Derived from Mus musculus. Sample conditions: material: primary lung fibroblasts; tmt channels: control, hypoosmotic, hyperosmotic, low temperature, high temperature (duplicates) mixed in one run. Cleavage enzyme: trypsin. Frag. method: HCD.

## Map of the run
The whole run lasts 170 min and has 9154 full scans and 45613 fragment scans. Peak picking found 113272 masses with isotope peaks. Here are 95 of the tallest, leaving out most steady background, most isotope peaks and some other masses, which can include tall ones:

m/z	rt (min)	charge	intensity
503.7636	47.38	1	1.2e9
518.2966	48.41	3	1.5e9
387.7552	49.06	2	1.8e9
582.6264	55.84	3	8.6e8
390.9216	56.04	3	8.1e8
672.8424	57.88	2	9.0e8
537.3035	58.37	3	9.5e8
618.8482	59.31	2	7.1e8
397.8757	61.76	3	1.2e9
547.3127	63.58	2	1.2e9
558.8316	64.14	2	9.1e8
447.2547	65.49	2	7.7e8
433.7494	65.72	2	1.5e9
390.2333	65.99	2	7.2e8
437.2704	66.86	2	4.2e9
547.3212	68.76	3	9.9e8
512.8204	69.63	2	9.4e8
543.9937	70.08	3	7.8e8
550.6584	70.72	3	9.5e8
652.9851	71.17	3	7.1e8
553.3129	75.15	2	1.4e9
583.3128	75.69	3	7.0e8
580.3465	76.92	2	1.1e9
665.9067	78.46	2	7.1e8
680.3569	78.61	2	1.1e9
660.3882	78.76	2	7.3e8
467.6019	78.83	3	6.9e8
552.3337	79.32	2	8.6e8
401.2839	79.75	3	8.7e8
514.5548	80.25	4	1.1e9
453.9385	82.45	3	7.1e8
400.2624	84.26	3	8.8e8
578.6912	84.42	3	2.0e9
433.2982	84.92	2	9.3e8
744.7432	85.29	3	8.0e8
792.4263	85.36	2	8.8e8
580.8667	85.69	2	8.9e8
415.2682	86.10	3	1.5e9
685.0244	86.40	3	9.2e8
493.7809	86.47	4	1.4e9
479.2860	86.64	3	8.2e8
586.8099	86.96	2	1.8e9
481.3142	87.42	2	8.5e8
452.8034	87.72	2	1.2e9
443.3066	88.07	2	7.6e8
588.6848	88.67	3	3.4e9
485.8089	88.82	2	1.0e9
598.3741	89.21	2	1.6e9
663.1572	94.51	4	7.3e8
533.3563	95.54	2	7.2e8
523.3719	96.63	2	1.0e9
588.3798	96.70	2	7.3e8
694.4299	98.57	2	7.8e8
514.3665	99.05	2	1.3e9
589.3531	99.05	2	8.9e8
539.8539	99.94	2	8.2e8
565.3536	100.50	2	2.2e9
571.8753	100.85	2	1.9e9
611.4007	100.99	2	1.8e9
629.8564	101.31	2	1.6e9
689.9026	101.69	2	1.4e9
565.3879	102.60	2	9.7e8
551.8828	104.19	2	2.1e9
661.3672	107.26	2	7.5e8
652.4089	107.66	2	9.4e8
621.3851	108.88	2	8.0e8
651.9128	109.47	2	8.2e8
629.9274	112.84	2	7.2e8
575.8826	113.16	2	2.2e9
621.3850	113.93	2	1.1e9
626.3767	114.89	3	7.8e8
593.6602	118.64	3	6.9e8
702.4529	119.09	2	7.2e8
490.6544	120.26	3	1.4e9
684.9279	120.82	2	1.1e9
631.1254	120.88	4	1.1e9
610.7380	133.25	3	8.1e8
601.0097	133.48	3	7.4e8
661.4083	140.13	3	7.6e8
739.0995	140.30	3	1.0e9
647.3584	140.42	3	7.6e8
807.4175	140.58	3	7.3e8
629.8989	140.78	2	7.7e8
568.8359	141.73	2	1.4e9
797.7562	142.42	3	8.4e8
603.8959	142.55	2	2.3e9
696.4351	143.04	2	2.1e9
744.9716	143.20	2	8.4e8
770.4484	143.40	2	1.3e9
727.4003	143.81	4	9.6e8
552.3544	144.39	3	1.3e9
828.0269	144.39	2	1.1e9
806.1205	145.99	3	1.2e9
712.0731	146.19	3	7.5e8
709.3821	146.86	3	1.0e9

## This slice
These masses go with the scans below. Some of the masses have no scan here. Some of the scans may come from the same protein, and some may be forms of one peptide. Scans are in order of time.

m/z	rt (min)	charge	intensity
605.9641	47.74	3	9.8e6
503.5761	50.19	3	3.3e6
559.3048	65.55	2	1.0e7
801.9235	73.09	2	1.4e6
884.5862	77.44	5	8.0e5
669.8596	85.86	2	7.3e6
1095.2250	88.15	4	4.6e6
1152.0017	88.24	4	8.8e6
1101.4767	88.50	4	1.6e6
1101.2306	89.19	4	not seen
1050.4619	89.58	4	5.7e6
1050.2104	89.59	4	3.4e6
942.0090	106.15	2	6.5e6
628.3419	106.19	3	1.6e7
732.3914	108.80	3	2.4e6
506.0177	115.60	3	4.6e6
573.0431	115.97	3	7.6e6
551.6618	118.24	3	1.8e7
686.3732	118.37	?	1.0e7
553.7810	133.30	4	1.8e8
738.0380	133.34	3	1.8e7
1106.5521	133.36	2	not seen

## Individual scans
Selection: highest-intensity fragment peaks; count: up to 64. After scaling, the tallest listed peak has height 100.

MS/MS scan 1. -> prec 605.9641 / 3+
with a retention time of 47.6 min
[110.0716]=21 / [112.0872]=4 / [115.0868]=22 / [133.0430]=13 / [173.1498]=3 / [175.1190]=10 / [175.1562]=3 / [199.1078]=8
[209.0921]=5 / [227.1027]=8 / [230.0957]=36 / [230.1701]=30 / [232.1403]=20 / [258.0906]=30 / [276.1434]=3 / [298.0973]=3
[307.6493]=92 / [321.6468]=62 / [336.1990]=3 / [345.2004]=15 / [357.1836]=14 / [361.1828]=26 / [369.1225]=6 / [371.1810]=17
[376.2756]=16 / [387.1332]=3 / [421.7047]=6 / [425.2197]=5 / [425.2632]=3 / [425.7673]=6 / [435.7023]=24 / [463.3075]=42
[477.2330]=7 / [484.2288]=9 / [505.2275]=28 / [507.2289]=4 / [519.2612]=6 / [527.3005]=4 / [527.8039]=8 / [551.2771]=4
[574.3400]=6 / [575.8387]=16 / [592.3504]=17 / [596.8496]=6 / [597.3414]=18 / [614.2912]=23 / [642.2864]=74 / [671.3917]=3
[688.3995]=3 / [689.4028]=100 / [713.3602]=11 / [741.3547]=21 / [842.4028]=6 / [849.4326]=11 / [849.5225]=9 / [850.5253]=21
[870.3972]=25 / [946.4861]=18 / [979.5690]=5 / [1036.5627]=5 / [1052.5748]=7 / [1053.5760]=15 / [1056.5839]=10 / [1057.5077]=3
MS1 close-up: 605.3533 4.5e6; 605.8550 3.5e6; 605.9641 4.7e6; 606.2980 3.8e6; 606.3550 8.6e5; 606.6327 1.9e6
Assigned peaks:
| m/z | ion |
|---|---|
| 376.2756 | y1 |
| 463.3075 | y2 |
| 592.3504 | y3 |
| 689.4028 | y4 |
| 849.4326 | y5 |
| 425.2197 | y5^2+ |
| 946.4861 | y6 |
| 345.2004 | b1 |
| 505.2275 | b2 |
| 642.2864 | b3 |
| 321.6468 | b3^2+ |
| 741.3547 | b4 |
| 371.1810 | b4^2+ |
| 870.3972 | b5 |
| 435.7023 | b5^2+ |
| 484.2288 | b6^2+ |
| 574.3400 | y3-H2O |
| 671.3917 | y4-H2O |
| 336.1990 | y4-H2O^2+ |
| 477.2330 | a2 |
| 614.2912 | a3 |
| 713.3602 | a4 |
| 842.4028 | a5 |
| 199.1078 | internal EP-CO |
| 209.0921 | internal EP-H2O |
| 227.1027 | internal EP |
| 230.0957 | internal PC(cam)-CO |
| 258.0906 | internal PC(cam) |
| 298.0973 | internal C(cam)H |
| 369.1225 | internal EPC(cam)-H2O |
| 387.1332 | internal EPC(cam) |
| 110.0716 | imm(H) |
| 133.0430 | imm(C(cam)) |
| 230.1701 | intact tag |
Best hit: (tmt)-DC(cam)HVEPC(cam)PESK(tmt), near certain

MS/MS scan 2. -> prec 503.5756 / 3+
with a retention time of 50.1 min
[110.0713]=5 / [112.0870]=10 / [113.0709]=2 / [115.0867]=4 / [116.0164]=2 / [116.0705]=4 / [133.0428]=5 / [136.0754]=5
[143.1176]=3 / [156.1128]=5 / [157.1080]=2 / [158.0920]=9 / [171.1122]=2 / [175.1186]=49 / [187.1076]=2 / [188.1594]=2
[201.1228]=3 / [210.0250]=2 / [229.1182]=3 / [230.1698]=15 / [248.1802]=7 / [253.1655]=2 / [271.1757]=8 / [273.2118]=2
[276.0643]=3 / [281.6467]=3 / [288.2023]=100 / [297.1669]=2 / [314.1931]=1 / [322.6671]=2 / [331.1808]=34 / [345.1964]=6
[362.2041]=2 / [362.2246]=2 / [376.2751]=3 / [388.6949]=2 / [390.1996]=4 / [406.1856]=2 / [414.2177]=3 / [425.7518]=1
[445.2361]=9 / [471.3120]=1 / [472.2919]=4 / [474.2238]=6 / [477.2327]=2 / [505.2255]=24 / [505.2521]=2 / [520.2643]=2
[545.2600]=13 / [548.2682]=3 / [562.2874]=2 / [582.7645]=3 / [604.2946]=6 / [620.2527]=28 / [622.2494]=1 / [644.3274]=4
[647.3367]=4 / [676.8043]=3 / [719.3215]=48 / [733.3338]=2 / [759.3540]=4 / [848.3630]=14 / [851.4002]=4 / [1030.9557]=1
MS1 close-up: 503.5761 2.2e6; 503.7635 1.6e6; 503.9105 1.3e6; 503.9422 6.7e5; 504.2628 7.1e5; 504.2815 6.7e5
Assigned peaks:
| m/z | ion |
|---|---|
| 175.1186 | y1 |
| 562.2874 | y4 |
| 281.6467 | y4^2+ |
| 331.1808 | y5^2+ |
| 388.6949 | y6^2+ |
| 445.2361 | y7^2+ |
| 582.7645 | y9^2+ |
| 345.1964 | b1 |
| 505.2255 | b2 |
| 620.2527 | b3 |
| 733.3338 | b4 |
| 848.3630 | b5 |
| 157.1080 | y1-H2O |
| 158.0920 | y1-NH3 |
| 314.1931 | y2-NH3 |
| 474.2238 | y3-NH3 |
| 545.2600 | y4-NH3 |
| 644.3274 | y5-NH3 |
| 322.6671 | y5-NH3^2+ |
| 759.3540 | y6-NH3 |
| 477.2327 | a2 |
| 143.1176 | internal VA-CO |
| 171.1122 | internal VA |
| 201.1228 | internal DL-CO |
| 229.1182 | internal DL |
| 276.0643 | internal C(cam)D |
| 112.0870 | imm(R-NH3) |
| 133.0428 | imm(C(cam)) |
| 230.1698 | intact tag |
Best hit: (tmt)-DC(cam)DLDVAC(cam)RR, near certain

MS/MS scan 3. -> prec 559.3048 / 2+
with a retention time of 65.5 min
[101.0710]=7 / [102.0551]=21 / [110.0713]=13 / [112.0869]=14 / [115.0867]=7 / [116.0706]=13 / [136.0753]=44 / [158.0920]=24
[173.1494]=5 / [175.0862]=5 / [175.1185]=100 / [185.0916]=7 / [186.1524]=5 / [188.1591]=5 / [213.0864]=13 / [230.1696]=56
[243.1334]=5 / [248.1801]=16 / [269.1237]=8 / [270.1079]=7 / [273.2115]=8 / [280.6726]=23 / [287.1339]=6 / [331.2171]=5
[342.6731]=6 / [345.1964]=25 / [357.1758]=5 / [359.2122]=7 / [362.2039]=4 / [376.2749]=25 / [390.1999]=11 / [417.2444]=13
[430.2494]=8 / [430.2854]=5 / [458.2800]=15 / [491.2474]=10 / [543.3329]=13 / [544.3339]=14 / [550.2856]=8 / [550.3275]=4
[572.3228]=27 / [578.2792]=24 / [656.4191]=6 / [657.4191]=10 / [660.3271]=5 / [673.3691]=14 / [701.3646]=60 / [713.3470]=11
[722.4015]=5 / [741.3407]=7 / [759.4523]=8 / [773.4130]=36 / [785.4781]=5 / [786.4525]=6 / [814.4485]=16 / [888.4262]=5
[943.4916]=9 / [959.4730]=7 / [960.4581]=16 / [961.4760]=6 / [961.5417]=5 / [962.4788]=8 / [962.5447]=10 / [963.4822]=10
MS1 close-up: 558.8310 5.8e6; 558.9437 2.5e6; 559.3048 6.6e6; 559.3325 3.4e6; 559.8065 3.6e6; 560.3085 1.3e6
Assigned peaks:
| m/z | ion |
|---|---|
| 175.1185 | y1 |
| 417.2444 | y3 |
| 660.3271 | y5 |
| 773.4130 | y6 |
| 345.1964 | b1 |
| 458.2800 | b2 |
| 572.3228 | b3 |
| 701.3646 | b4 |
| 814.4485 | b5 |
| 943.4916 | b6 |
| 158.0920 | y1-NH3 |
| 287.1339 | y2-NH3 |
| 430.2854 | a2 |
| 673.3691 | a4 |
| 786.4525 | a5 |
| 357.1758 | internal LNE |
| 102.0551 | imm(E) |
| 112.0869 | imm(R-NH3) |
| 230.1696 | intact tag |
Best hit: (tmt)-DLNELER, near certain

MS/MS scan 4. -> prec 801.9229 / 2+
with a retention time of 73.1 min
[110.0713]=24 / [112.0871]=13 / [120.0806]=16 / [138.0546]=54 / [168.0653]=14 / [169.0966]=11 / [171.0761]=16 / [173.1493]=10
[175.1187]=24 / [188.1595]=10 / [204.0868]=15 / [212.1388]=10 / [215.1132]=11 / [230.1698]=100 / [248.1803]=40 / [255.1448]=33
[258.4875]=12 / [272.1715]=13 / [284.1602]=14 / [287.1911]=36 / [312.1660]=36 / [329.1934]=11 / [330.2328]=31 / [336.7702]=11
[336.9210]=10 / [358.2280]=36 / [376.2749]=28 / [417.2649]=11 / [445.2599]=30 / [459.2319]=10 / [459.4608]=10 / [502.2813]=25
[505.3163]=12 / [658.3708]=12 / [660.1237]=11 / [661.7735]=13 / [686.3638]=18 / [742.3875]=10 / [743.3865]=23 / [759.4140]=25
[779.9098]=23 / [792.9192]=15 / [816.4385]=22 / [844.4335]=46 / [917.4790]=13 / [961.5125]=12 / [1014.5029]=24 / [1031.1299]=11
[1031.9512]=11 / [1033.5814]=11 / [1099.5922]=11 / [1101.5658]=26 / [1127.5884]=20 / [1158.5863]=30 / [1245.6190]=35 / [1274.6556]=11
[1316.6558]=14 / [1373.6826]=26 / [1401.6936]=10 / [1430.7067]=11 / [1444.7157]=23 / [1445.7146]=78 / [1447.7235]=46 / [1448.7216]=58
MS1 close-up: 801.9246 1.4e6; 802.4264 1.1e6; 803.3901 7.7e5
Assigned peaks:
| m/z | ion |
|---|---|
| 175.1187 | y1 |
| 272.1715 | y2 |
| 329.1934 | y3 |
| 759.4140 | y7 |
| 917.4790 | y9 |
| 1101.5658 | y11 |
| 1158.5863 | y12 |
| 1245.6190 | y13 |
| 1316.6558 | y14 |
| 287.1911 | b1 |
| 358.2280 | b2 |
| 445.2599 | b3 |
| 502.2813 | b4 |
| 686.3638 | b6 |
| 743.3865 | b7 |
| 844.4335 | b8 |
| 1014.5029 | b10 |
| 1127.5884 | b11 |
| 1274.6556 | b12 |
| 255.1448 | y2-NH3 |
| 312.1660 | y3-NH3 |
| 459.2319 | y4-NH3 |
| 742.3875 | y7-NH3 |
| 330.2328 | a2 |
| 417.2649 | a3 |
| 658.3708 | a6 |
| 816.4385 | a8 |
| 1099.5922 | a11 |
| 792.9192 | precursor-H2O^2+ |
| 171.0761 | internal GP(ox) |
| 284.1602 | internal P(ox)GL |
| 112.0871 | imm(R-NH3) |
| 120.0806 | imm(F) |
| 230.1698 | intact tag |
Best hit: (tmt)-GASGP(ox)AGTP(ox)GLFGPR, likely

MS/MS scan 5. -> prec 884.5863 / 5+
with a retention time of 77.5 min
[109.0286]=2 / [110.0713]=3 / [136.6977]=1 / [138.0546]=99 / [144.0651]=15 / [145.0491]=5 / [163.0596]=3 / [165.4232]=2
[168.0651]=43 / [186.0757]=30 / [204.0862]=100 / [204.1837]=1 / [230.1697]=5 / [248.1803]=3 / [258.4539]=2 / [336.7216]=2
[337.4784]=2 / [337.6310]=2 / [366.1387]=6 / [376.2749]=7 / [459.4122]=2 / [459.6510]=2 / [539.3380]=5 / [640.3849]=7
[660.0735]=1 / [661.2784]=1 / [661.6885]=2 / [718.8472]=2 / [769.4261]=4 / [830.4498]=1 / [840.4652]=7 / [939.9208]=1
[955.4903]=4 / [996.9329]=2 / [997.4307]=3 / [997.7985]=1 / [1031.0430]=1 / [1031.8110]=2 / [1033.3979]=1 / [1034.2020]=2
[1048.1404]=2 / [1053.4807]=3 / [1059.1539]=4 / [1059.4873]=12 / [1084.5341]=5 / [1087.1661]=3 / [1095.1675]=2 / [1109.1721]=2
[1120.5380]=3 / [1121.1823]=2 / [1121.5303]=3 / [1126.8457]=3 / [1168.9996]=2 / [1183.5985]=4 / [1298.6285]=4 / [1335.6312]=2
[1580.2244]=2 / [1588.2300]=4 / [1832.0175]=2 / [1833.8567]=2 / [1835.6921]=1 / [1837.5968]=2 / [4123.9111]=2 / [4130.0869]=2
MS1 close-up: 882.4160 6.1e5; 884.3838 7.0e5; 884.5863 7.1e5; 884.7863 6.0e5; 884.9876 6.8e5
Assigned peaks: no assignments
Best hit: unidentified

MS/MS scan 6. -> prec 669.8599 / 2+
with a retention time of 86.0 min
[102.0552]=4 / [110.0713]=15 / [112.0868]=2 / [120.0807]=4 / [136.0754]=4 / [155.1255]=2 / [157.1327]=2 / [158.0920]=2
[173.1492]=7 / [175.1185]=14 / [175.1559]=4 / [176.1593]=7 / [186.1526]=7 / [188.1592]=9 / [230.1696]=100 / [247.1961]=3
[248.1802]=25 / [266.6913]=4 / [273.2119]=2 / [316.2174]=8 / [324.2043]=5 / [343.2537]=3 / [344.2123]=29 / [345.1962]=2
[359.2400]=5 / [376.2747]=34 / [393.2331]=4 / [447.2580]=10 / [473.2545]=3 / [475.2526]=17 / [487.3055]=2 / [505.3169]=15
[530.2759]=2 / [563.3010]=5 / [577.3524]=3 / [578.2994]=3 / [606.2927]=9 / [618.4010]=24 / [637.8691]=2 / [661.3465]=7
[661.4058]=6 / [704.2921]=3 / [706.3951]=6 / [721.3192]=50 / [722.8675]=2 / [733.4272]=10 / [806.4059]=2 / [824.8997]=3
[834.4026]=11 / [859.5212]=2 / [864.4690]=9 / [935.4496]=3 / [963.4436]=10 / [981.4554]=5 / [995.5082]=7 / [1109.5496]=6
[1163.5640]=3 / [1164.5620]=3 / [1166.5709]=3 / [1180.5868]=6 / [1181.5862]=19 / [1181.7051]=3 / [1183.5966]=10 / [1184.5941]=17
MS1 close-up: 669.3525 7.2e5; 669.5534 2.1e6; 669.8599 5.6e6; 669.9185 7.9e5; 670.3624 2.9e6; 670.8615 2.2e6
Assigned peaks:
| m/z | ion |
|---|---|
| 376.2747 | y1 |
| 505.3169 | y2 |
| 618.4010 | y3 |
| 733.4272 | y4 |
| 864.4690 | y5 |
| 995.5082 | y6 |
| 344.2123 | b1 |
| 475.2526 | b2 |
| 606.2927 | b3 |
| 721.3192 | b4 |
| 834.4026 | b5 |
| 963.4436 | b6 |
| 487.3055 | y2-H2O |
| 704.2921 | b4-NH3 |
| 316.2174 | a1 |
| 447.2580 | a2 |
| 578.2994 | a3 |
| 806.4059 | a5 |
| 935.4496 | a6 |
| 661.3465 | precursor-NH3^2+ |
| 102.0552 | imm(E) |
| 230.1696 | intact tag |
Best hit: (tmt)-NMMDIEK(tmt), near certain

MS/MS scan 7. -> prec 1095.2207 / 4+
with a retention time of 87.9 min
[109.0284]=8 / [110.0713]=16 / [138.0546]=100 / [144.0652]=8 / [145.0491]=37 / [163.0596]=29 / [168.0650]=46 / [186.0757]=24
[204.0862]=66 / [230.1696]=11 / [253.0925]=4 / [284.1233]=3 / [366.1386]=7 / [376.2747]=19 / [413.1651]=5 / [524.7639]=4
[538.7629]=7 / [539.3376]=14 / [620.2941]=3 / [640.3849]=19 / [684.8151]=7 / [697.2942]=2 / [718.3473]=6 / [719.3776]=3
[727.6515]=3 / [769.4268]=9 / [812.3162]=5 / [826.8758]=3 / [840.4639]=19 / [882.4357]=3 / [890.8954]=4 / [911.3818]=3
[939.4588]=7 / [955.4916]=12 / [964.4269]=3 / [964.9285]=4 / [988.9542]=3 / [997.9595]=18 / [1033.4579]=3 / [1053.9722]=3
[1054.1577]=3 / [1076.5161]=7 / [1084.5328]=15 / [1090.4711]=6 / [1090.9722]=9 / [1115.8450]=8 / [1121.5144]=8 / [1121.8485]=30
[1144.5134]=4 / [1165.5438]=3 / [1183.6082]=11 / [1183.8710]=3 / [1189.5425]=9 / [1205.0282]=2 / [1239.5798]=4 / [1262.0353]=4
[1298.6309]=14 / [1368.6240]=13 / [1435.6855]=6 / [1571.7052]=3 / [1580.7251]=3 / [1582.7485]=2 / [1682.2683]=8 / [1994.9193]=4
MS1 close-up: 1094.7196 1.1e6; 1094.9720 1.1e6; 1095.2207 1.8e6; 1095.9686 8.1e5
Assigned peaks: no assignments
Best hit: unidentified

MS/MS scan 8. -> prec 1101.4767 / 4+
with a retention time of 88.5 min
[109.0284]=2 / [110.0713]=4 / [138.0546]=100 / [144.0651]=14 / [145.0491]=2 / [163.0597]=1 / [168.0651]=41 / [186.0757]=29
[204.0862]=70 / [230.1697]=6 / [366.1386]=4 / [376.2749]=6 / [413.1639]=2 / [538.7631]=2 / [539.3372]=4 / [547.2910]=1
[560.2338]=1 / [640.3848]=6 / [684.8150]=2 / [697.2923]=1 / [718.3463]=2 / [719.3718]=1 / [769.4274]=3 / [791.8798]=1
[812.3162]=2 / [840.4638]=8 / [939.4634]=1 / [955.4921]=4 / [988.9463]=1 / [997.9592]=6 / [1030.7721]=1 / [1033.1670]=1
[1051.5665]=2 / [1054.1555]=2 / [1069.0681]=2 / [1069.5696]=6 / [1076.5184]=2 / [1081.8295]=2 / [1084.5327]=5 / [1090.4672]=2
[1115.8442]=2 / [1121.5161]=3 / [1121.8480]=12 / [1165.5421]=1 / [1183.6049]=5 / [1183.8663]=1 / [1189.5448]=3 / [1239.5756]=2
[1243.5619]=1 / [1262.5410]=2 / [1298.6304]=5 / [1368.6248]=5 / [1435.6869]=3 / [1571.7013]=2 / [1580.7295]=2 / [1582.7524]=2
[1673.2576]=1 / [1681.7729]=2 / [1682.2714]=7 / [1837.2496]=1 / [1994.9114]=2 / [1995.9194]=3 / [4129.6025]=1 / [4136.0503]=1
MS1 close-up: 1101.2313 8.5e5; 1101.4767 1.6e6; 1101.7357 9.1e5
Assigned peaks: no assignments
Best hit: unassigned

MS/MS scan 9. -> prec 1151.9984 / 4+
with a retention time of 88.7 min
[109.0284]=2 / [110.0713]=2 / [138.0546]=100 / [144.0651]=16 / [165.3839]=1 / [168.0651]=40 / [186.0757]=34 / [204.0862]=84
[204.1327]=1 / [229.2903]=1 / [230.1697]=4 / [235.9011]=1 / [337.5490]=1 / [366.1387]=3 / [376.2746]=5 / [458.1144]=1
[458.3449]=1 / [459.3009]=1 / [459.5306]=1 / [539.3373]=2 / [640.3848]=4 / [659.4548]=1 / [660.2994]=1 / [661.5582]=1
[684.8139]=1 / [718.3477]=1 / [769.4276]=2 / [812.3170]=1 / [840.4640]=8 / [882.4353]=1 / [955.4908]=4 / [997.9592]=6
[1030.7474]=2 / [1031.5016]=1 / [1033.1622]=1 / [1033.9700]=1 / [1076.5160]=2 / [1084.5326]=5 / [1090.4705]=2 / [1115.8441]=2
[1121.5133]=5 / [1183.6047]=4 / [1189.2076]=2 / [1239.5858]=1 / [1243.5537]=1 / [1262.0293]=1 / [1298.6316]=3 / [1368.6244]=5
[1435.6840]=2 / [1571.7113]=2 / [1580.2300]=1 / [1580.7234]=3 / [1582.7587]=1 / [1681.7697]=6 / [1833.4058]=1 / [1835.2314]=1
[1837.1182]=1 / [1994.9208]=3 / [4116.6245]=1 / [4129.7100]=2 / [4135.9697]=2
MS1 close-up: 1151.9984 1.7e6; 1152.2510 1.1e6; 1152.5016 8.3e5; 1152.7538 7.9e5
Assigned peaks:
| m/z | ion |
|---|---|
| 376.2746 | y1 |
| 539.3373 | y2 |
| 640.3848 | y3 |
| 769.4276 | y4 |
| 840.4640 | y5 |
| 955.4908 | y6 |
| 1084.5326 | y7 |
| 1183.6047 | y8 |
| 1298.6316 | y9 |
| 1435.6840 | y10 |
| 718.3477 | y10^2+ |
| 1582.7587 | y11 |
| 1994.9208 | y15 |
| 997.9592 | y15^2+ |
| 138.0546 | HexNAc fragment oxonium |
| 144.0651 | HexNAc fragment oxonium |
| 168.0651 | HexNAc-2H2O oxonium |
| 186.0757 | HexNAc-H2O oxonium |
| 204.0862 | HexNAc oxonium |
| 366.1387 | HexHexNAc oxonium |
| 1121.5133 | Y1^3+ |
| 1189.2076 | Y2^3+ |
| 1580.2300 | Y0^2+ |
| 1681.7697 | Y1^2+ |
| 110.0713 | imm(H) |
| 230.1697 | intact tag |
| 1580.7234 | Y0^2+ iso1 |
Best hit: (tmt)-NATYGHYEPGEEFHDVEDAETYK(tmt) carrying about 1445 Da of N-glycan of unsettled composition, taking the precursor as the M+1 isotope peak, very likely

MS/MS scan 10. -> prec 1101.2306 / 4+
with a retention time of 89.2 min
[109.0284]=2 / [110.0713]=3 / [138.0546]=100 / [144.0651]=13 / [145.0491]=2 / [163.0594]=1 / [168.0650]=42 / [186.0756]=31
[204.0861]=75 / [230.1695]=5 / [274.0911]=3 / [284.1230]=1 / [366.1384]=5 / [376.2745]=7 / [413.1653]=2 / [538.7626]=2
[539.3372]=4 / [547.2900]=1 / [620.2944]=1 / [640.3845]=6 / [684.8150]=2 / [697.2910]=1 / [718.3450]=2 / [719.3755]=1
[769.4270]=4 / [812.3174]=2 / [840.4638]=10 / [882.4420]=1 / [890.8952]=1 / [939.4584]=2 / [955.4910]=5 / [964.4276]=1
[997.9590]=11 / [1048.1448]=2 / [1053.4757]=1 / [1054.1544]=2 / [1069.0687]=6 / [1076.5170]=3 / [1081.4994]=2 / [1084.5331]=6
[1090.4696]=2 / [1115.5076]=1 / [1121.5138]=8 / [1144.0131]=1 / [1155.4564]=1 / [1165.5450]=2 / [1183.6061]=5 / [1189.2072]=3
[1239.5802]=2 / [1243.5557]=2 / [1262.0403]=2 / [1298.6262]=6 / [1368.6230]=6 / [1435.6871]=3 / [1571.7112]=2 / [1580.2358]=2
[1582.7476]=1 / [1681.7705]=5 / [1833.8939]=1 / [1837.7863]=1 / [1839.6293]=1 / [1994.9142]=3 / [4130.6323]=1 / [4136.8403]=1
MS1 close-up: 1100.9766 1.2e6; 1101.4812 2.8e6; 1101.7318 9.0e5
Assigned peaks:
| m/z | ion |
|---|---|
| 376.2745 | y1 |
| 539.3372 | y2 |
| 640.3845 | y3 |
| 769.4270 | y4 |
| 840.4638 | y5 |
| 955.4910 | y6 |
| 1084.5331 | y7 |
| 1183.6061 | y8 |
| 1298.6262 | y9 |
| 1435.6871 | y10 |
| 718.3450 | y10^2+ |
| 1582.7476 | y11 |
| 1994.9142 | y15 |
| 997.9590 | y15^2+ |
| 1144.0131 | y17^2+ |
| 1165.5450 | b8 |
| 1053.4757 | y16-H2O^2+ |
| 138.0546 | HexNAc fragment oxonium |
| 144.0651 | HexNAc fragment oxonium |
| 168.0650 | HexNAc-2H2O oxonium |
| 186.0756 | HexNAc-H2O oxonium |
| 204.0861 | HexNAc oxonium |
| 366.1384 | HexHexNAc oxonium |
| 1121.5138 | Y1^3+ |
| 1189.2072 | Y2^3+ |
| 1580.2358 | Y0^2+ |
| 1681.7705 | Y1^2+ |
| 284.1230 | internal EPG |
| 413.1653 | internal EPGE |
| 697.2910 | internal PGEEFH |
| 110.0713 | imm(H) |
| 230.1695 | intact tag |
Best hit: (tmt)-NATYGHYEPGEEFHDVEDAETYK(tmt), glycosylated (about 1241 Da of glycan, composition uncertain), taking the precursor as the M+1 isotope peak, very likely

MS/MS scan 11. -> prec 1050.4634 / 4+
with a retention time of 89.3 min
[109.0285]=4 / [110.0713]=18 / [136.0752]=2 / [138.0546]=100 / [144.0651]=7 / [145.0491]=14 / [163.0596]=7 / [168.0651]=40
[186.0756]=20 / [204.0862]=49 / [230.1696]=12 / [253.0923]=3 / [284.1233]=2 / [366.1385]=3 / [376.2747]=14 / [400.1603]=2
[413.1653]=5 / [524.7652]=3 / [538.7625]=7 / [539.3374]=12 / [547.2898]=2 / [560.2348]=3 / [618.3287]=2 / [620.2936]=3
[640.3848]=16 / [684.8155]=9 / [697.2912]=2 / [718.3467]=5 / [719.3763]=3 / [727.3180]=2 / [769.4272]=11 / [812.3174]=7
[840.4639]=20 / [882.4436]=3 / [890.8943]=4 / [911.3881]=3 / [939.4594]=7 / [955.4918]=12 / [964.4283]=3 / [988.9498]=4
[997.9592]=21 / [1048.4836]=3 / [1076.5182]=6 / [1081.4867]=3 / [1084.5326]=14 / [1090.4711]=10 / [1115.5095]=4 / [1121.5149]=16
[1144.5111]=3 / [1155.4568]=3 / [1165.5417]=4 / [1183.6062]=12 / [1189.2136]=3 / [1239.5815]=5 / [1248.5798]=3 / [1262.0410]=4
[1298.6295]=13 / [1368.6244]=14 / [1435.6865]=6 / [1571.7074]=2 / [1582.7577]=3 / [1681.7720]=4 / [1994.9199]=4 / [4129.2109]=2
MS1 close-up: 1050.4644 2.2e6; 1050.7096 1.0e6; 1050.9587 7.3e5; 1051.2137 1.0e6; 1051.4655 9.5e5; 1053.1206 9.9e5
Assigned peaks:
| m/z | ion |
|---|---|
| 376.2747 | y1 |
| 539.3374 | y2 |
| 640.3848 | y3 |
| 769.4272 | y4 |
| 840.4639 | y5 |
| 955.4918 | y6 |
| 1084.5326 | y7 |
| 1183.6062 | y8 |
| 1298.6295 | y9 |
| 1435.6865 | y10 |
| 718.3467 | y10^2+ |
| 1582.7577 | y11 |
| 1994.9199 | y15 |
| 997.9592 | y15^2+ |
| 1165.5417 | b8 |
| 138.0546 | HexNAc fragment oxonium |
| 144.0651 | HexNAc fragment oxonium |
| 168.0651 | HexNAc-2H2O oxonium |
| 186.0756 | HexNAc-H2O oxonium |
| 204.0862 | HexNAc oxonium |
| 366.1385 | HexHexNAc oxonium |
| 1121.5149 | Y1^3+ |
| 1189.2136 | Y2^3+ |
| 1681.7720 | Y1^2+ |
| 253.0923 | internal HD |
| 284.1233 | internal EPG |
| 400.1603 | internal FHD |
| 413.1653 | internal EPGE |
| 560.2348 | internal PGEEF |
| 697.2912 | internal PGEEFH |
| 110.0713 | imm(H) |
| 136.0752 | imm(Y) |
| 230.1696 | intact tag |
Best hit: (tmt)-NATYGHYEPGEEFHDVEDAETYK(tmt) with an N-glycan of about 1038 Da, composition not settled, taking the precursor as the M+1 isotope peak, very likely

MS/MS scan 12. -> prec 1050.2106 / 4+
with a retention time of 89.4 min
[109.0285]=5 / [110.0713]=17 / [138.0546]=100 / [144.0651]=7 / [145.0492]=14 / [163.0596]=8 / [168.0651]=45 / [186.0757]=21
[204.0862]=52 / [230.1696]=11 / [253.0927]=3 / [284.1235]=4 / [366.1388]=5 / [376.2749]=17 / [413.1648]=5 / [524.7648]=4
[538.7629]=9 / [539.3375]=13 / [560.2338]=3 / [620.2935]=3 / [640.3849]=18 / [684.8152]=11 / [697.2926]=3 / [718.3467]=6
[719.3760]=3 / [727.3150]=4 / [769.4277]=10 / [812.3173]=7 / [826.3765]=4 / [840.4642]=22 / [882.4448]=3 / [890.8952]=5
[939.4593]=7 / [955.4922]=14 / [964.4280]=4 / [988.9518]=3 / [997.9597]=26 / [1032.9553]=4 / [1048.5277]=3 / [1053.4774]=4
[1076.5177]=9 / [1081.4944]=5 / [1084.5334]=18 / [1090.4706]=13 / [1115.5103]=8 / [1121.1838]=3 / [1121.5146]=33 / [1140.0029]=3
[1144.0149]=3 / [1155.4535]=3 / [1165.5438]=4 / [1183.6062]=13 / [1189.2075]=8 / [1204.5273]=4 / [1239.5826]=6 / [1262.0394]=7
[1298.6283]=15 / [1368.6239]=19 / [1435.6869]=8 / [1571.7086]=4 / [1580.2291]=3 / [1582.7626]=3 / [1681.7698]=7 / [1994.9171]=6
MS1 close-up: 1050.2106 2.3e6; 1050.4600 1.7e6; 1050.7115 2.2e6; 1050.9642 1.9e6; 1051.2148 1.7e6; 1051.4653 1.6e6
Assigned peaks:
| m/z | ion |
|---|---|
| 376.2749 | y1 |
| 539.3375 | y2 |
| 640.3849 | y3 |
| 769.4277 | y4 |
| 840.4642 | y5 |
| 955.4922 | y6 |
| 1084.5334 | y7 |
| 1183.6062 | y8 |
| 1298.6283 | y9 |
| 1435.6869 | y10 |
| 718.3467 | y10^2+ |
| 1582.7626 | y11 |
| 1994.9171 | y15 |
| 997.9597 | y15^2+ |
| 1144.0149 | y17^2+ |
| 1165.5438 | b8 |
| 1053.4774 | y16-H2O^2+ |
| 138.0546 | HexNAc fragment oxonium |
| 144.0651 | HexNAc fragment oxonium |
| 168.0651 | HexNAc-2H2O oxonium |
| 186.0757 | HexNAc-H2O oxonium |
| 204.0862 | HexNAc oxonium |
| 366.1388 | HexHexNAc oxonium |
| 1121.5146 | Y1^3+ |
| 1189.2075 | Y2^3+ |
| 1580.2291 | Y0^2+ |
| 1681.7698 | Y1^2+ |
| 253.0927 | internal HD |
| 284.1235 | internal EPG |
| 413.1648 | internal EPGE |
| 560.2338 | internal PGEEF |
| 697.2926 | internal PGEEFH |
| 110.0713 | imm(H) |
| 230.1696 | intact tag |
Best hit: (tmt)-NATYGHYEPGEEFHDVEDAETYK(tmt) carrying about 1038 Da of N-glycan of unsettled composition, very likely

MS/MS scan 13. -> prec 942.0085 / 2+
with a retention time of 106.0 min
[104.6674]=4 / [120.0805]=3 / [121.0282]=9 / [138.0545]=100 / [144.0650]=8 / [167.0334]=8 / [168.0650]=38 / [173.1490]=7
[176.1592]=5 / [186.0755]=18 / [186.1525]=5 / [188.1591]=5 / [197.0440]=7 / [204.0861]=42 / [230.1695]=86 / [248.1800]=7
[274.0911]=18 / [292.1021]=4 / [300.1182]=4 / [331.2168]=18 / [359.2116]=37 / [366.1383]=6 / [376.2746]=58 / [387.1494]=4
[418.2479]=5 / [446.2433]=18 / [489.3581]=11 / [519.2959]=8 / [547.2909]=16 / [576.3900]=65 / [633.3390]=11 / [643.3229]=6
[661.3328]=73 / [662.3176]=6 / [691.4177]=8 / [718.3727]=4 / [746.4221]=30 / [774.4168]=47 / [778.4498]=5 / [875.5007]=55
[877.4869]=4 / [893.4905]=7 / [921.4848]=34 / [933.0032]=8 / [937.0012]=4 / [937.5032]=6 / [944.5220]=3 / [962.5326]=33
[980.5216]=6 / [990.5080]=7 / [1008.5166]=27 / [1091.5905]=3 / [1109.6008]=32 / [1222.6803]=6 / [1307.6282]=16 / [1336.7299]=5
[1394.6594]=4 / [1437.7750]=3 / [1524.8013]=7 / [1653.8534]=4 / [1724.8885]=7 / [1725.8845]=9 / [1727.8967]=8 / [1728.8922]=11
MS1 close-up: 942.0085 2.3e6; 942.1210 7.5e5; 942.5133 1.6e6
Assigned peaks:
| m/z | ion |
|---|---|
| 376.2746 | y1 |
| 489.3581 | y2 |
| 576.3900 | y3 |
| 691.4177 | y4 |
| 778.4498 | y5 |
| 875.5007 | y6 |
| 962.5326 | y7 |
| 1109.6008 | y8 |
| 1222.6803 | y9 |
| 1336.7299 | y10 |
| 1437.7750 | y11 |
| 1524.8013 | y12 |
| 359.2116 | b1 |
| 446.2433 | b2 |
| 547.2909 | b3 |
| 661.3328 | b4 |
| 774.4168 | b5 |
| 921.4848 | b6 |
| 1008.5166 | b7 |
| 1307.6282 | b10 |
| 1394.6594 | b11 |
| 944.5220 | y7-H2O |
| 1091.5905 | y8-H2O |
| 643.3229 | b4-H2O |
| 990.5080 | b7-H2O |
| 331.2168 | a1 |
| 418.2479 | a2 |
| 519.2959 | a3 |
| 633.3390 | a4 |
| 746.4221 | a5 |
| 893.4905 | a6 |
| 980.5216 | a7 |
| 933.0032 | precursor-H2O^2+ |
| 300.1182 | internal PSD |
| 387.1494 | internal SPSD |
| 120.0805 | imm(F) |
| 230.1695 | intact tag |
Best hit: (tmt)-ESTNIFSPSDSLK(tmt), near certain

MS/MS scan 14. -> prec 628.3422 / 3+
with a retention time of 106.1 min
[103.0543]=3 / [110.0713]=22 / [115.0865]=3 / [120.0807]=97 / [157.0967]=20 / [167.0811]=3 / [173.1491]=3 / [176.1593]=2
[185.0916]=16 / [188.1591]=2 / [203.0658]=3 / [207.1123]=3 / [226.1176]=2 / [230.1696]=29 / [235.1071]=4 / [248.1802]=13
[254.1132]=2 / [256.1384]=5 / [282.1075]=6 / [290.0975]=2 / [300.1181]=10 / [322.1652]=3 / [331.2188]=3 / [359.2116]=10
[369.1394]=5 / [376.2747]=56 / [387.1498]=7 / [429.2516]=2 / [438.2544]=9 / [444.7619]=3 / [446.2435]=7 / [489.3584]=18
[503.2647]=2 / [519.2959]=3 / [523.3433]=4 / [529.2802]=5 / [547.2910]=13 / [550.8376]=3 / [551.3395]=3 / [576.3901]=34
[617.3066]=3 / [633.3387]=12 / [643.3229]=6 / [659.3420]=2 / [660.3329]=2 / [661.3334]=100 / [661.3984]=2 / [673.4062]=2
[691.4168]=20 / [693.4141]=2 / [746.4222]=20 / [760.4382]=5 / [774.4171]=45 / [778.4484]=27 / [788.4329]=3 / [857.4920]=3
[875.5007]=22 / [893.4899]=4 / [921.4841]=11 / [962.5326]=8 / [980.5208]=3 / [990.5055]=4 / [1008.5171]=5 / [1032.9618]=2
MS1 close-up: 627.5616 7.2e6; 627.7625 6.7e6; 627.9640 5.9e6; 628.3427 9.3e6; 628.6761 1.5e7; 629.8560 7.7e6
The same neutral mass as scan 13, in a different charge state and at about the same time. Shared peaks include that scan's b7, y1, y2, y3, y4, y5, y6 and y7.
Assigned peaks:
| m/z | ion |
|---|---|
| 376.2747 | y1 |
| 489.3584 | y2 |
| 576.3901 | y3 |
| 691.4168 | y4 |
| 778.4484 | y5 |
| 875.5007 | y6 |
| 438.2544 | y6^2+ |
| 962.5326 | y7 |
| 359.2116 | b1 |
| 446.2435 | b2 |
| 547.2910 | b3 |
| 661.3334 | b4 |
| 774.4171 | b5 |
| 921.4841 | b6 |
| 1008.5171 | b7 |
| 673.4062 | y4-H2O |
| 760.4382 | y5-H2O |
| 857.4920 | y6-H2O |
| 429.2516 | y6-H2O^2+ |
| 529.2802 | b3-H2O |
| 643.3229 | b4-H2O |
| 990.5055 | b7-H2O |
| 331.2188 | a1 |
| 519.2959 | a3 |
| 633.3387 | a4 |
| 746.4222 | a5 |
| 893.4899 | a6 |
| 980.5208 | a7 |
| 157.0967 | internal SP-CO |
| 167.0811 | internal SP-H2O |
| 185.0916 | internal SP |
| 203.0658 | internal SD |
| 207.1123 | internal FS-CO |
| 235.1071 | internal FS |
| 282.1075 | internal PSD-H2O |
| 290.0975 | internal SDS |
| 300.1181 | internal PSD |
| 387.1498 | internal SPSD |
| 120.0807 | imm(F) |
| 230.1696 | intact tag |
Best hit: (tmt)-ESTNIFSPSDSLK(tmt), near certain

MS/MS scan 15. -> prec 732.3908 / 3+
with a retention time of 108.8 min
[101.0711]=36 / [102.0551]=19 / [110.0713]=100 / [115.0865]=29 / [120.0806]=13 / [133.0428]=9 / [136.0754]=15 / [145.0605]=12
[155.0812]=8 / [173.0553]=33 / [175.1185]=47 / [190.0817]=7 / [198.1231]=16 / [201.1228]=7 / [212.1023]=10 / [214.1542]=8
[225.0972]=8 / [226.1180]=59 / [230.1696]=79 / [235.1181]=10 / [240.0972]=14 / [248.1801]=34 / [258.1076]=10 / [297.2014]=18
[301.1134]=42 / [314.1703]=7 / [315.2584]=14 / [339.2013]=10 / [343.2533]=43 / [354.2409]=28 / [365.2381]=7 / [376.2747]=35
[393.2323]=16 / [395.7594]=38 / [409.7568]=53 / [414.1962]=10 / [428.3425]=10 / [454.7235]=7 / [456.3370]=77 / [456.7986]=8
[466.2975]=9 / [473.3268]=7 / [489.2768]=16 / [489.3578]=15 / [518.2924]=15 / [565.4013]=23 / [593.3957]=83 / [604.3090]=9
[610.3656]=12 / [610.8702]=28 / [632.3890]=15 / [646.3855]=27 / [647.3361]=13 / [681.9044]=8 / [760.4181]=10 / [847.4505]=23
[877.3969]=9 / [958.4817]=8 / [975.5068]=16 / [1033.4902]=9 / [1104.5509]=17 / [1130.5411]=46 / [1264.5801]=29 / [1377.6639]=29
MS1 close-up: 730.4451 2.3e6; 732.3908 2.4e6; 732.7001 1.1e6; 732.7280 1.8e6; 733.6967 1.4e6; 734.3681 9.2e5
Assigned peaks:
| m/z | ion |
|---|---|
| 175.1185 | y1 |
| 518.2924 | y4 |
| 647.3361 | y5 |
| 760.4181 | y6 |
| 847.4505 | y7 |
| 975.5068 | y8 |
| 1104.5509 | y9 |
| 1264.5801 | y10 |
| 1377.6639 | y11 |
| 343.2533 | b1 |
| 456.3370 | b2 |
| 593.3957 | b3 |
| 297.2014 | b3^2+ |
| 409.7568 | b5^2+ |
| 466.2975 | b6^2+ |
| 958.4817 | y8-NH3 |
| 315.2584 | a1 |
| 428.3425 | a2 |
| 565.4013 | a3 |
| 198.1231 | internal PQ-CO |
| 201.1228 | internal SI |
| 226.1180 | internal PQ |
| 235.1181 | internal HP |
| 240.0972 | internal EQ-H2O |
| 258.1076 | internal EQ |
| 339.2013 | internal PQL |
| 101.0711 | imm(Q) |
| 102.0551 | imm(E) |
| 110.0713 | imm(H) |
| 133.0428 | imm(C(cam)) |
| 230.1696 | intact tag |
Best hit: (tmt)-LIHPQLC(cam)EQSIETLER, near certain

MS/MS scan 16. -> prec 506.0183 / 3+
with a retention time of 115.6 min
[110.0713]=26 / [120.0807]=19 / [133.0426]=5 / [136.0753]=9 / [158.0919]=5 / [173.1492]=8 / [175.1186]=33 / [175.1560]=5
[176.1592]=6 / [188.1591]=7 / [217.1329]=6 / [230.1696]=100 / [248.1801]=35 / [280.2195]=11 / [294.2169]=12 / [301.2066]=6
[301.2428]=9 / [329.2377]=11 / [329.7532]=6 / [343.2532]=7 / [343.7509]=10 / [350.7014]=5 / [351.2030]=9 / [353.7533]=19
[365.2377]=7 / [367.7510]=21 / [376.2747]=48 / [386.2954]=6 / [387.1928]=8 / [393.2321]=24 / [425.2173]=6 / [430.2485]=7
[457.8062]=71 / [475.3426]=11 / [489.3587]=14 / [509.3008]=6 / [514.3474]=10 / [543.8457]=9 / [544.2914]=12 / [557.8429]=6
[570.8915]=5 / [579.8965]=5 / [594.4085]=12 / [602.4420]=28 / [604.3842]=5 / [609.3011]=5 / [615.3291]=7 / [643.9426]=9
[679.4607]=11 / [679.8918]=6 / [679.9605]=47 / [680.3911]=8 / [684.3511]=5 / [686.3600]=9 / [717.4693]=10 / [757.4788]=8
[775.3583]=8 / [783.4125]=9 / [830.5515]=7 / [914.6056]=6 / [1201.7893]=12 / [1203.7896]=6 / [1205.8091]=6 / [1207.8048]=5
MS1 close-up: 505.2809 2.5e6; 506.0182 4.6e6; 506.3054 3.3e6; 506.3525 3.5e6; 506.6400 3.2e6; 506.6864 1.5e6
Assigned peaks:
| m/z | ion |
|---|---|
| 376.2747 | y1 |
| 489.3587 | y2 |
| 602.4420 | y3 |
| 717.4693 | y4 |
| 830.5515 | y5 |
| 594.4085 | y6^2+ |
| 329.2377 | b1 |
| 343.7509 | b2^2+ |
| 914.6056 | b4 |
| 457.8062 | b4^2+ |
| 514.3474 | b5^2+ |
| 570.8915 | b6^2+ |
| 301.2428 | a1 |
| 230.1696 | intact tag |
Best hit: (tmt)-VK(tmt)IDLLK(tmt), near certain

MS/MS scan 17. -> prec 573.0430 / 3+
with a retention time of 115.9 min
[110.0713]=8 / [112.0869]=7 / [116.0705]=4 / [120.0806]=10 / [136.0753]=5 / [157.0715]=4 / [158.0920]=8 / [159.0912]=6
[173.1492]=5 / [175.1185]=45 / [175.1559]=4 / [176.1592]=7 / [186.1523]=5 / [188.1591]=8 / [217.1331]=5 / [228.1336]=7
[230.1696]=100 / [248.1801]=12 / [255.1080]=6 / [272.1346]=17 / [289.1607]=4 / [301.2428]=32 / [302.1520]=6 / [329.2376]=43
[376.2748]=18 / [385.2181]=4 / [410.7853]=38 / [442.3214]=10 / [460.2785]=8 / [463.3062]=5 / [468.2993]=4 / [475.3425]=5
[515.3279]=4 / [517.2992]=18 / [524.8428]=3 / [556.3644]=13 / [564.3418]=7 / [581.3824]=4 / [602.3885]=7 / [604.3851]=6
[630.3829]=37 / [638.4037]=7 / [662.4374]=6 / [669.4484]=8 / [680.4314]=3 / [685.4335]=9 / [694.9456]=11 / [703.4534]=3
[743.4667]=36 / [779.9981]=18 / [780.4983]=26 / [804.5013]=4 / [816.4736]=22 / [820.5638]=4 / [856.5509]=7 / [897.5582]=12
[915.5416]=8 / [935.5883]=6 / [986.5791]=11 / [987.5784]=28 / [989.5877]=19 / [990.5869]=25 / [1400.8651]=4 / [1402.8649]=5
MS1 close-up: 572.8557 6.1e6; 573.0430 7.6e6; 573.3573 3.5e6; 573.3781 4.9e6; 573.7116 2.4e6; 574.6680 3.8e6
Assigned peaks:
| m/z | ion |
|---|---|
| 376.2748 | y1 |
| 820.5638 | y3 |
| 410.7853 | y3^2+ |
| 935.5883 | y4 |
| 468.2993 | y4^2+ |
| 524.8428 | y5^2+ |
| 581.3824 | y6^2+ |
| 638.4037 | y7^2+ |
| 694.9456 | y8^2+ |
| 329.2376 | b1 |
| 442.3214 | b2 |
| 556.3644 | b3 |
| 669.4484 | b4 |
| 897.5582 | b6 |
| 301.2428 | a1 |
| 230.1696 | intact tag |
Best hit: (tmt)-VINLIDSK(tmt)K(tmt), near certain

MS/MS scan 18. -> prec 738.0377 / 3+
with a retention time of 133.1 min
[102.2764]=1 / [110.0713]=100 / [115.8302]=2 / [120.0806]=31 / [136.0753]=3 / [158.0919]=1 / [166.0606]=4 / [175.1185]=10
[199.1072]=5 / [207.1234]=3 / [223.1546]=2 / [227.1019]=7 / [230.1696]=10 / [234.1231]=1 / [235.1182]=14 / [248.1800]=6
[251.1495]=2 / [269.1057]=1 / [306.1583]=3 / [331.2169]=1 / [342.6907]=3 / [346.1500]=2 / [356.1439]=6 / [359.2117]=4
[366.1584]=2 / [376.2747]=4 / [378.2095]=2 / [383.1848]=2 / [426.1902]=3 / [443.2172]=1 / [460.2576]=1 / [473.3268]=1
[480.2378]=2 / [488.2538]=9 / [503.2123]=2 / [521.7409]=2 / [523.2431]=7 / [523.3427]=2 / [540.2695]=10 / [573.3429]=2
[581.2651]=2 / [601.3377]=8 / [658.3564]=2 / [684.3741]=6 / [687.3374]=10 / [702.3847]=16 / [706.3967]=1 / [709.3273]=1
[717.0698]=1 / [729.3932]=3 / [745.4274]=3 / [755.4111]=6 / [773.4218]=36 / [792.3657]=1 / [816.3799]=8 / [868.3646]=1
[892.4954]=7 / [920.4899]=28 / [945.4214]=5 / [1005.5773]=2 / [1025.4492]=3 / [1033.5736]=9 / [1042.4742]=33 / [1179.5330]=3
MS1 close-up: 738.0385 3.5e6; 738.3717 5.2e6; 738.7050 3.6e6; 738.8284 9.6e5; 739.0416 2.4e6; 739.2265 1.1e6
Assigned peaks:
| m/z | ion |
|---|---|
| 175.1185 | y1 |
| 306.1583 | y2 |
| 443.2172 | y3 |
| 540.2695 | y4 |
| 687.3374 | y5 |
| 816.3799 | y6 |
| 945.4214 | y7 |
| 1042.4742 | y8 |
| 521.7409 | y8^2+ |
| 1179.5330 | y9 |
| 359.2117 | b1 |
| 488.2538 | b2 |
| 601.3377 | b3 |
| 702.3847 | b4 |
| 773.4218 | b5 |
| 920.4899 | b6 |
| 1033.5736 | b7 |
| 158.0919 | y1-NH3 |
| 426.1902 | y3-NH3 |
| 523.2431 | y4-NH3 |
| 1025.4492 | y8-NH3 |
| 581.2651 | y9-H2O^2+ |
| 684.3741 | b4-H2O |
| 755.4111 | b5-H2O |
| 331.2169 | a1 |
| 460.2576 | a2 |
| 573.3429 | a3 |
| 745.4274 | a5 |
| 892.4954 | a6 |
| 1005.5773 | a7 |
| 199.1072 | internal PE-CO |
| 207.1234 | internal HP-CO |
| 223.1546 | internal LH-CO |
| 227.1019 | internal PE |
| 235.1182 | internal HP |
| 251.1495 | internal LH |
| 269.1057 | internal HM |
| 356.1439 | internal PEE |
| 366.1584 | internal PHM |
| 503.2123 | internal PEEF |
| 110.0713 | imm(H) |
| 120.0806 | imm(F) |
| 230.1696 | intact tag |
Best hit: (tmt)-EELTAFLHPEEFPHMR, near certain

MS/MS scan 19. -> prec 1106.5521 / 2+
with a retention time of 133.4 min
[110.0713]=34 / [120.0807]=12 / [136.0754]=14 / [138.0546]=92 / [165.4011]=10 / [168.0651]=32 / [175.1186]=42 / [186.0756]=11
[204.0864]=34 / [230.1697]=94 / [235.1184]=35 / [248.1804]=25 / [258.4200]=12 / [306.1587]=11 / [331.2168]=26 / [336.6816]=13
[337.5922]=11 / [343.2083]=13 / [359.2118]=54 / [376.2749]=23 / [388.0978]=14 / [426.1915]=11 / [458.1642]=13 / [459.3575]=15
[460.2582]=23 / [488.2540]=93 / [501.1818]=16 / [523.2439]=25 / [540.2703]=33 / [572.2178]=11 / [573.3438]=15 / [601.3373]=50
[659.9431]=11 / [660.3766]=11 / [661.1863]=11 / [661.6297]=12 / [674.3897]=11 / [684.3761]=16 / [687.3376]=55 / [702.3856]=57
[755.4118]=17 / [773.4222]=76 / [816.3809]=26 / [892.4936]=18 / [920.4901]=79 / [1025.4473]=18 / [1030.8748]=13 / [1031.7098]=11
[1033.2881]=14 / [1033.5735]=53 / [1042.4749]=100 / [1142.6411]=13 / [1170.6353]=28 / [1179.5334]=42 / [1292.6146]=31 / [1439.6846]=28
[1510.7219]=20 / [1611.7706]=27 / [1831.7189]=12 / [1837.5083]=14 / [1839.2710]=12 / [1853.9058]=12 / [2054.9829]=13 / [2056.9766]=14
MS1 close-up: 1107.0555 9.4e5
Same neutral mass as scan 18, in a different charge state and at about the same time. Shared peaks include scan 18's b7, y1, y2, y4, y5, y6, y8 and y9.
Assigned peaks:
| m/z | ion |
|---|---|
| 175.1186 | y1 |
| 306.1587 | y2 |
| 540.2703 | y4 |
| 687.3376 | y5 |
| 816.3809 | y6 |
| 1042.4749 | y8 |
| 1179.5334 | y9 |
| 1292.6146 | y10 |
| 1439.6846 | y11 |
| 1510.7219 | y12 |
| 1611.7706 | y13 |
| 1853.9058 | y15 |
| 359.2118 | b1 |
| 488.2540 | b2 |
| 601.3373 | b3 |
| 702.3856 | b4 |
| 773.4222 | b5 |
| 920.4901 | b6 |
| 1033.5735 | b7 |
| 1170.6353 | b8 |
| 426.1915 | y3-NH3 |
| 523.2439 | y4-NH3 |
| 1025.4473 | y8-NH3 |
| 684.3761 | b4-H2O |
| 755.4118 | b5-H2O |
| 331.2168 | a1 |
| 460.2582 | a2 |
| 573.3438 | a3 |
| 674.3897 | a4 |
| 892.4936 | a6 |
| 1142.6411 | a8 |
| 235.1184 | internal HP |
| 110.0713 | imm(H) |
| 120.0807 | imm(F) |
| 230.1697 | intact tag |
Best hit: (tmt)-EELTAFLHPEEFPHMR, near certain

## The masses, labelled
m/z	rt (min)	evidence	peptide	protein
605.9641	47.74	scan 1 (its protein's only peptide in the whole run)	(tmt)-DC(cam)HVEPC(cam)PESK(tmt)	Ero1b (rests on one peptide)
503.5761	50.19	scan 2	(tmt)-DC(cam)DLDVAC(cam)RR	Aldh3a1 (or a close relative)
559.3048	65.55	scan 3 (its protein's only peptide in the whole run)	(tmt)-DLNELER	Med27 (rests on one peptide)
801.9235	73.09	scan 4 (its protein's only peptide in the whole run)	(tmt)-GASGP(ox)AGTP(ox)GLFGPR (uncertain)	Col4a6, if the peptide is right (rests on one peptide)
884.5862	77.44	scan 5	no label	-
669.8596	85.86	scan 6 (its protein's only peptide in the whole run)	(tmt)-NMMDIEK(tmt)	Slc12a4 (rests on one peptide)
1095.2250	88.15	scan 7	no label	-
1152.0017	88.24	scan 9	(tmt)-NATYGHYEPGEEFHDVEDAETYK(tmt) carrying about 1445 Da of N-glycan of unsettled composition, taking the precursor as the M+1 isotope peak	Rcn3
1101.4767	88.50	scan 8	no label	-
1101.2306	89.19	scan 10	(tmt)-NATYGHYEPGEEFHDVEDAETYK(tmt), glycosylated (about 1241 Da of glycan, composition uncertain), taking the precursor as the M+1 isotope peak	Rcn3
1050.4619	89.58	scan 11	(tmt)-NATYGHYEPGEEFHDVEDAETYK(tmt) carrying about 1038 Da of N-glycan of unsettled composition, taking the precursor as the M+1 isotope peak	Rcn3
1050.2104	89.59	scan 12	(tmt)-NATYGHYEPGEEFHDVEDAETYK(tmt), glycosylated (about 1038 Da of glycan, composition uncertain)	Rcn3
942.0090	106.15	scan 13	(tmt)-ESTNIFSPSDSLK(tmt)	Atxn10
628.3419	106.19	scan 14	(tmt)-ESTNIFSPSDSLK(tmt)	Atxn10
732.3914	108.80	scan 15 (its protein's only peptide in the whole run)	(tmt)-LIHPQLC(cam)EQSIETLER	Hps1 (rests on one peptide)
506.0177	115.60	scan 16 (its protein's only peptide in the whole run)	(tmt)-VK(tmt)IDLLK(tmt)	Stx8 (rests on one peptide)
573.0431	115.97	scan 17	(tmt)-VINLIDSK(tmt)K(tmt)	Aldh3a1
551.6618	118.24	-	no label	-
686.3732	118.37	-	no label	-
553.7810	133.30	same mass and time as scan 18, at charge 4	(tmt)-EELTAFLHPEEFPHMR	Rcn3
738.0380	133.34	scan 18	(tmt)-EELTAFLHPEEFPHMR	Rcn3
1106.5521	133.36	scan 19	(tmt)-EELTAFLHPEEFPHMR	Rcn3

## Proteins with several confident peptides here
- Scans 2 and 17: 2 peptides of Aldehyde dehydrogenase, dimeric NADP-preferring (Aldh3a1, P47739). These scans cover residues 222-231 and 294-302 of its 453 residues. 1 of the peptides could also come from a close relative.
- Scans 9, 10, 11, 12, 18 and 19: 2 peptides of Reticulocalbin-3 (Rcn3, Q8BH97). These scans cover residues 140-162 and 186-201 of its 328 residues.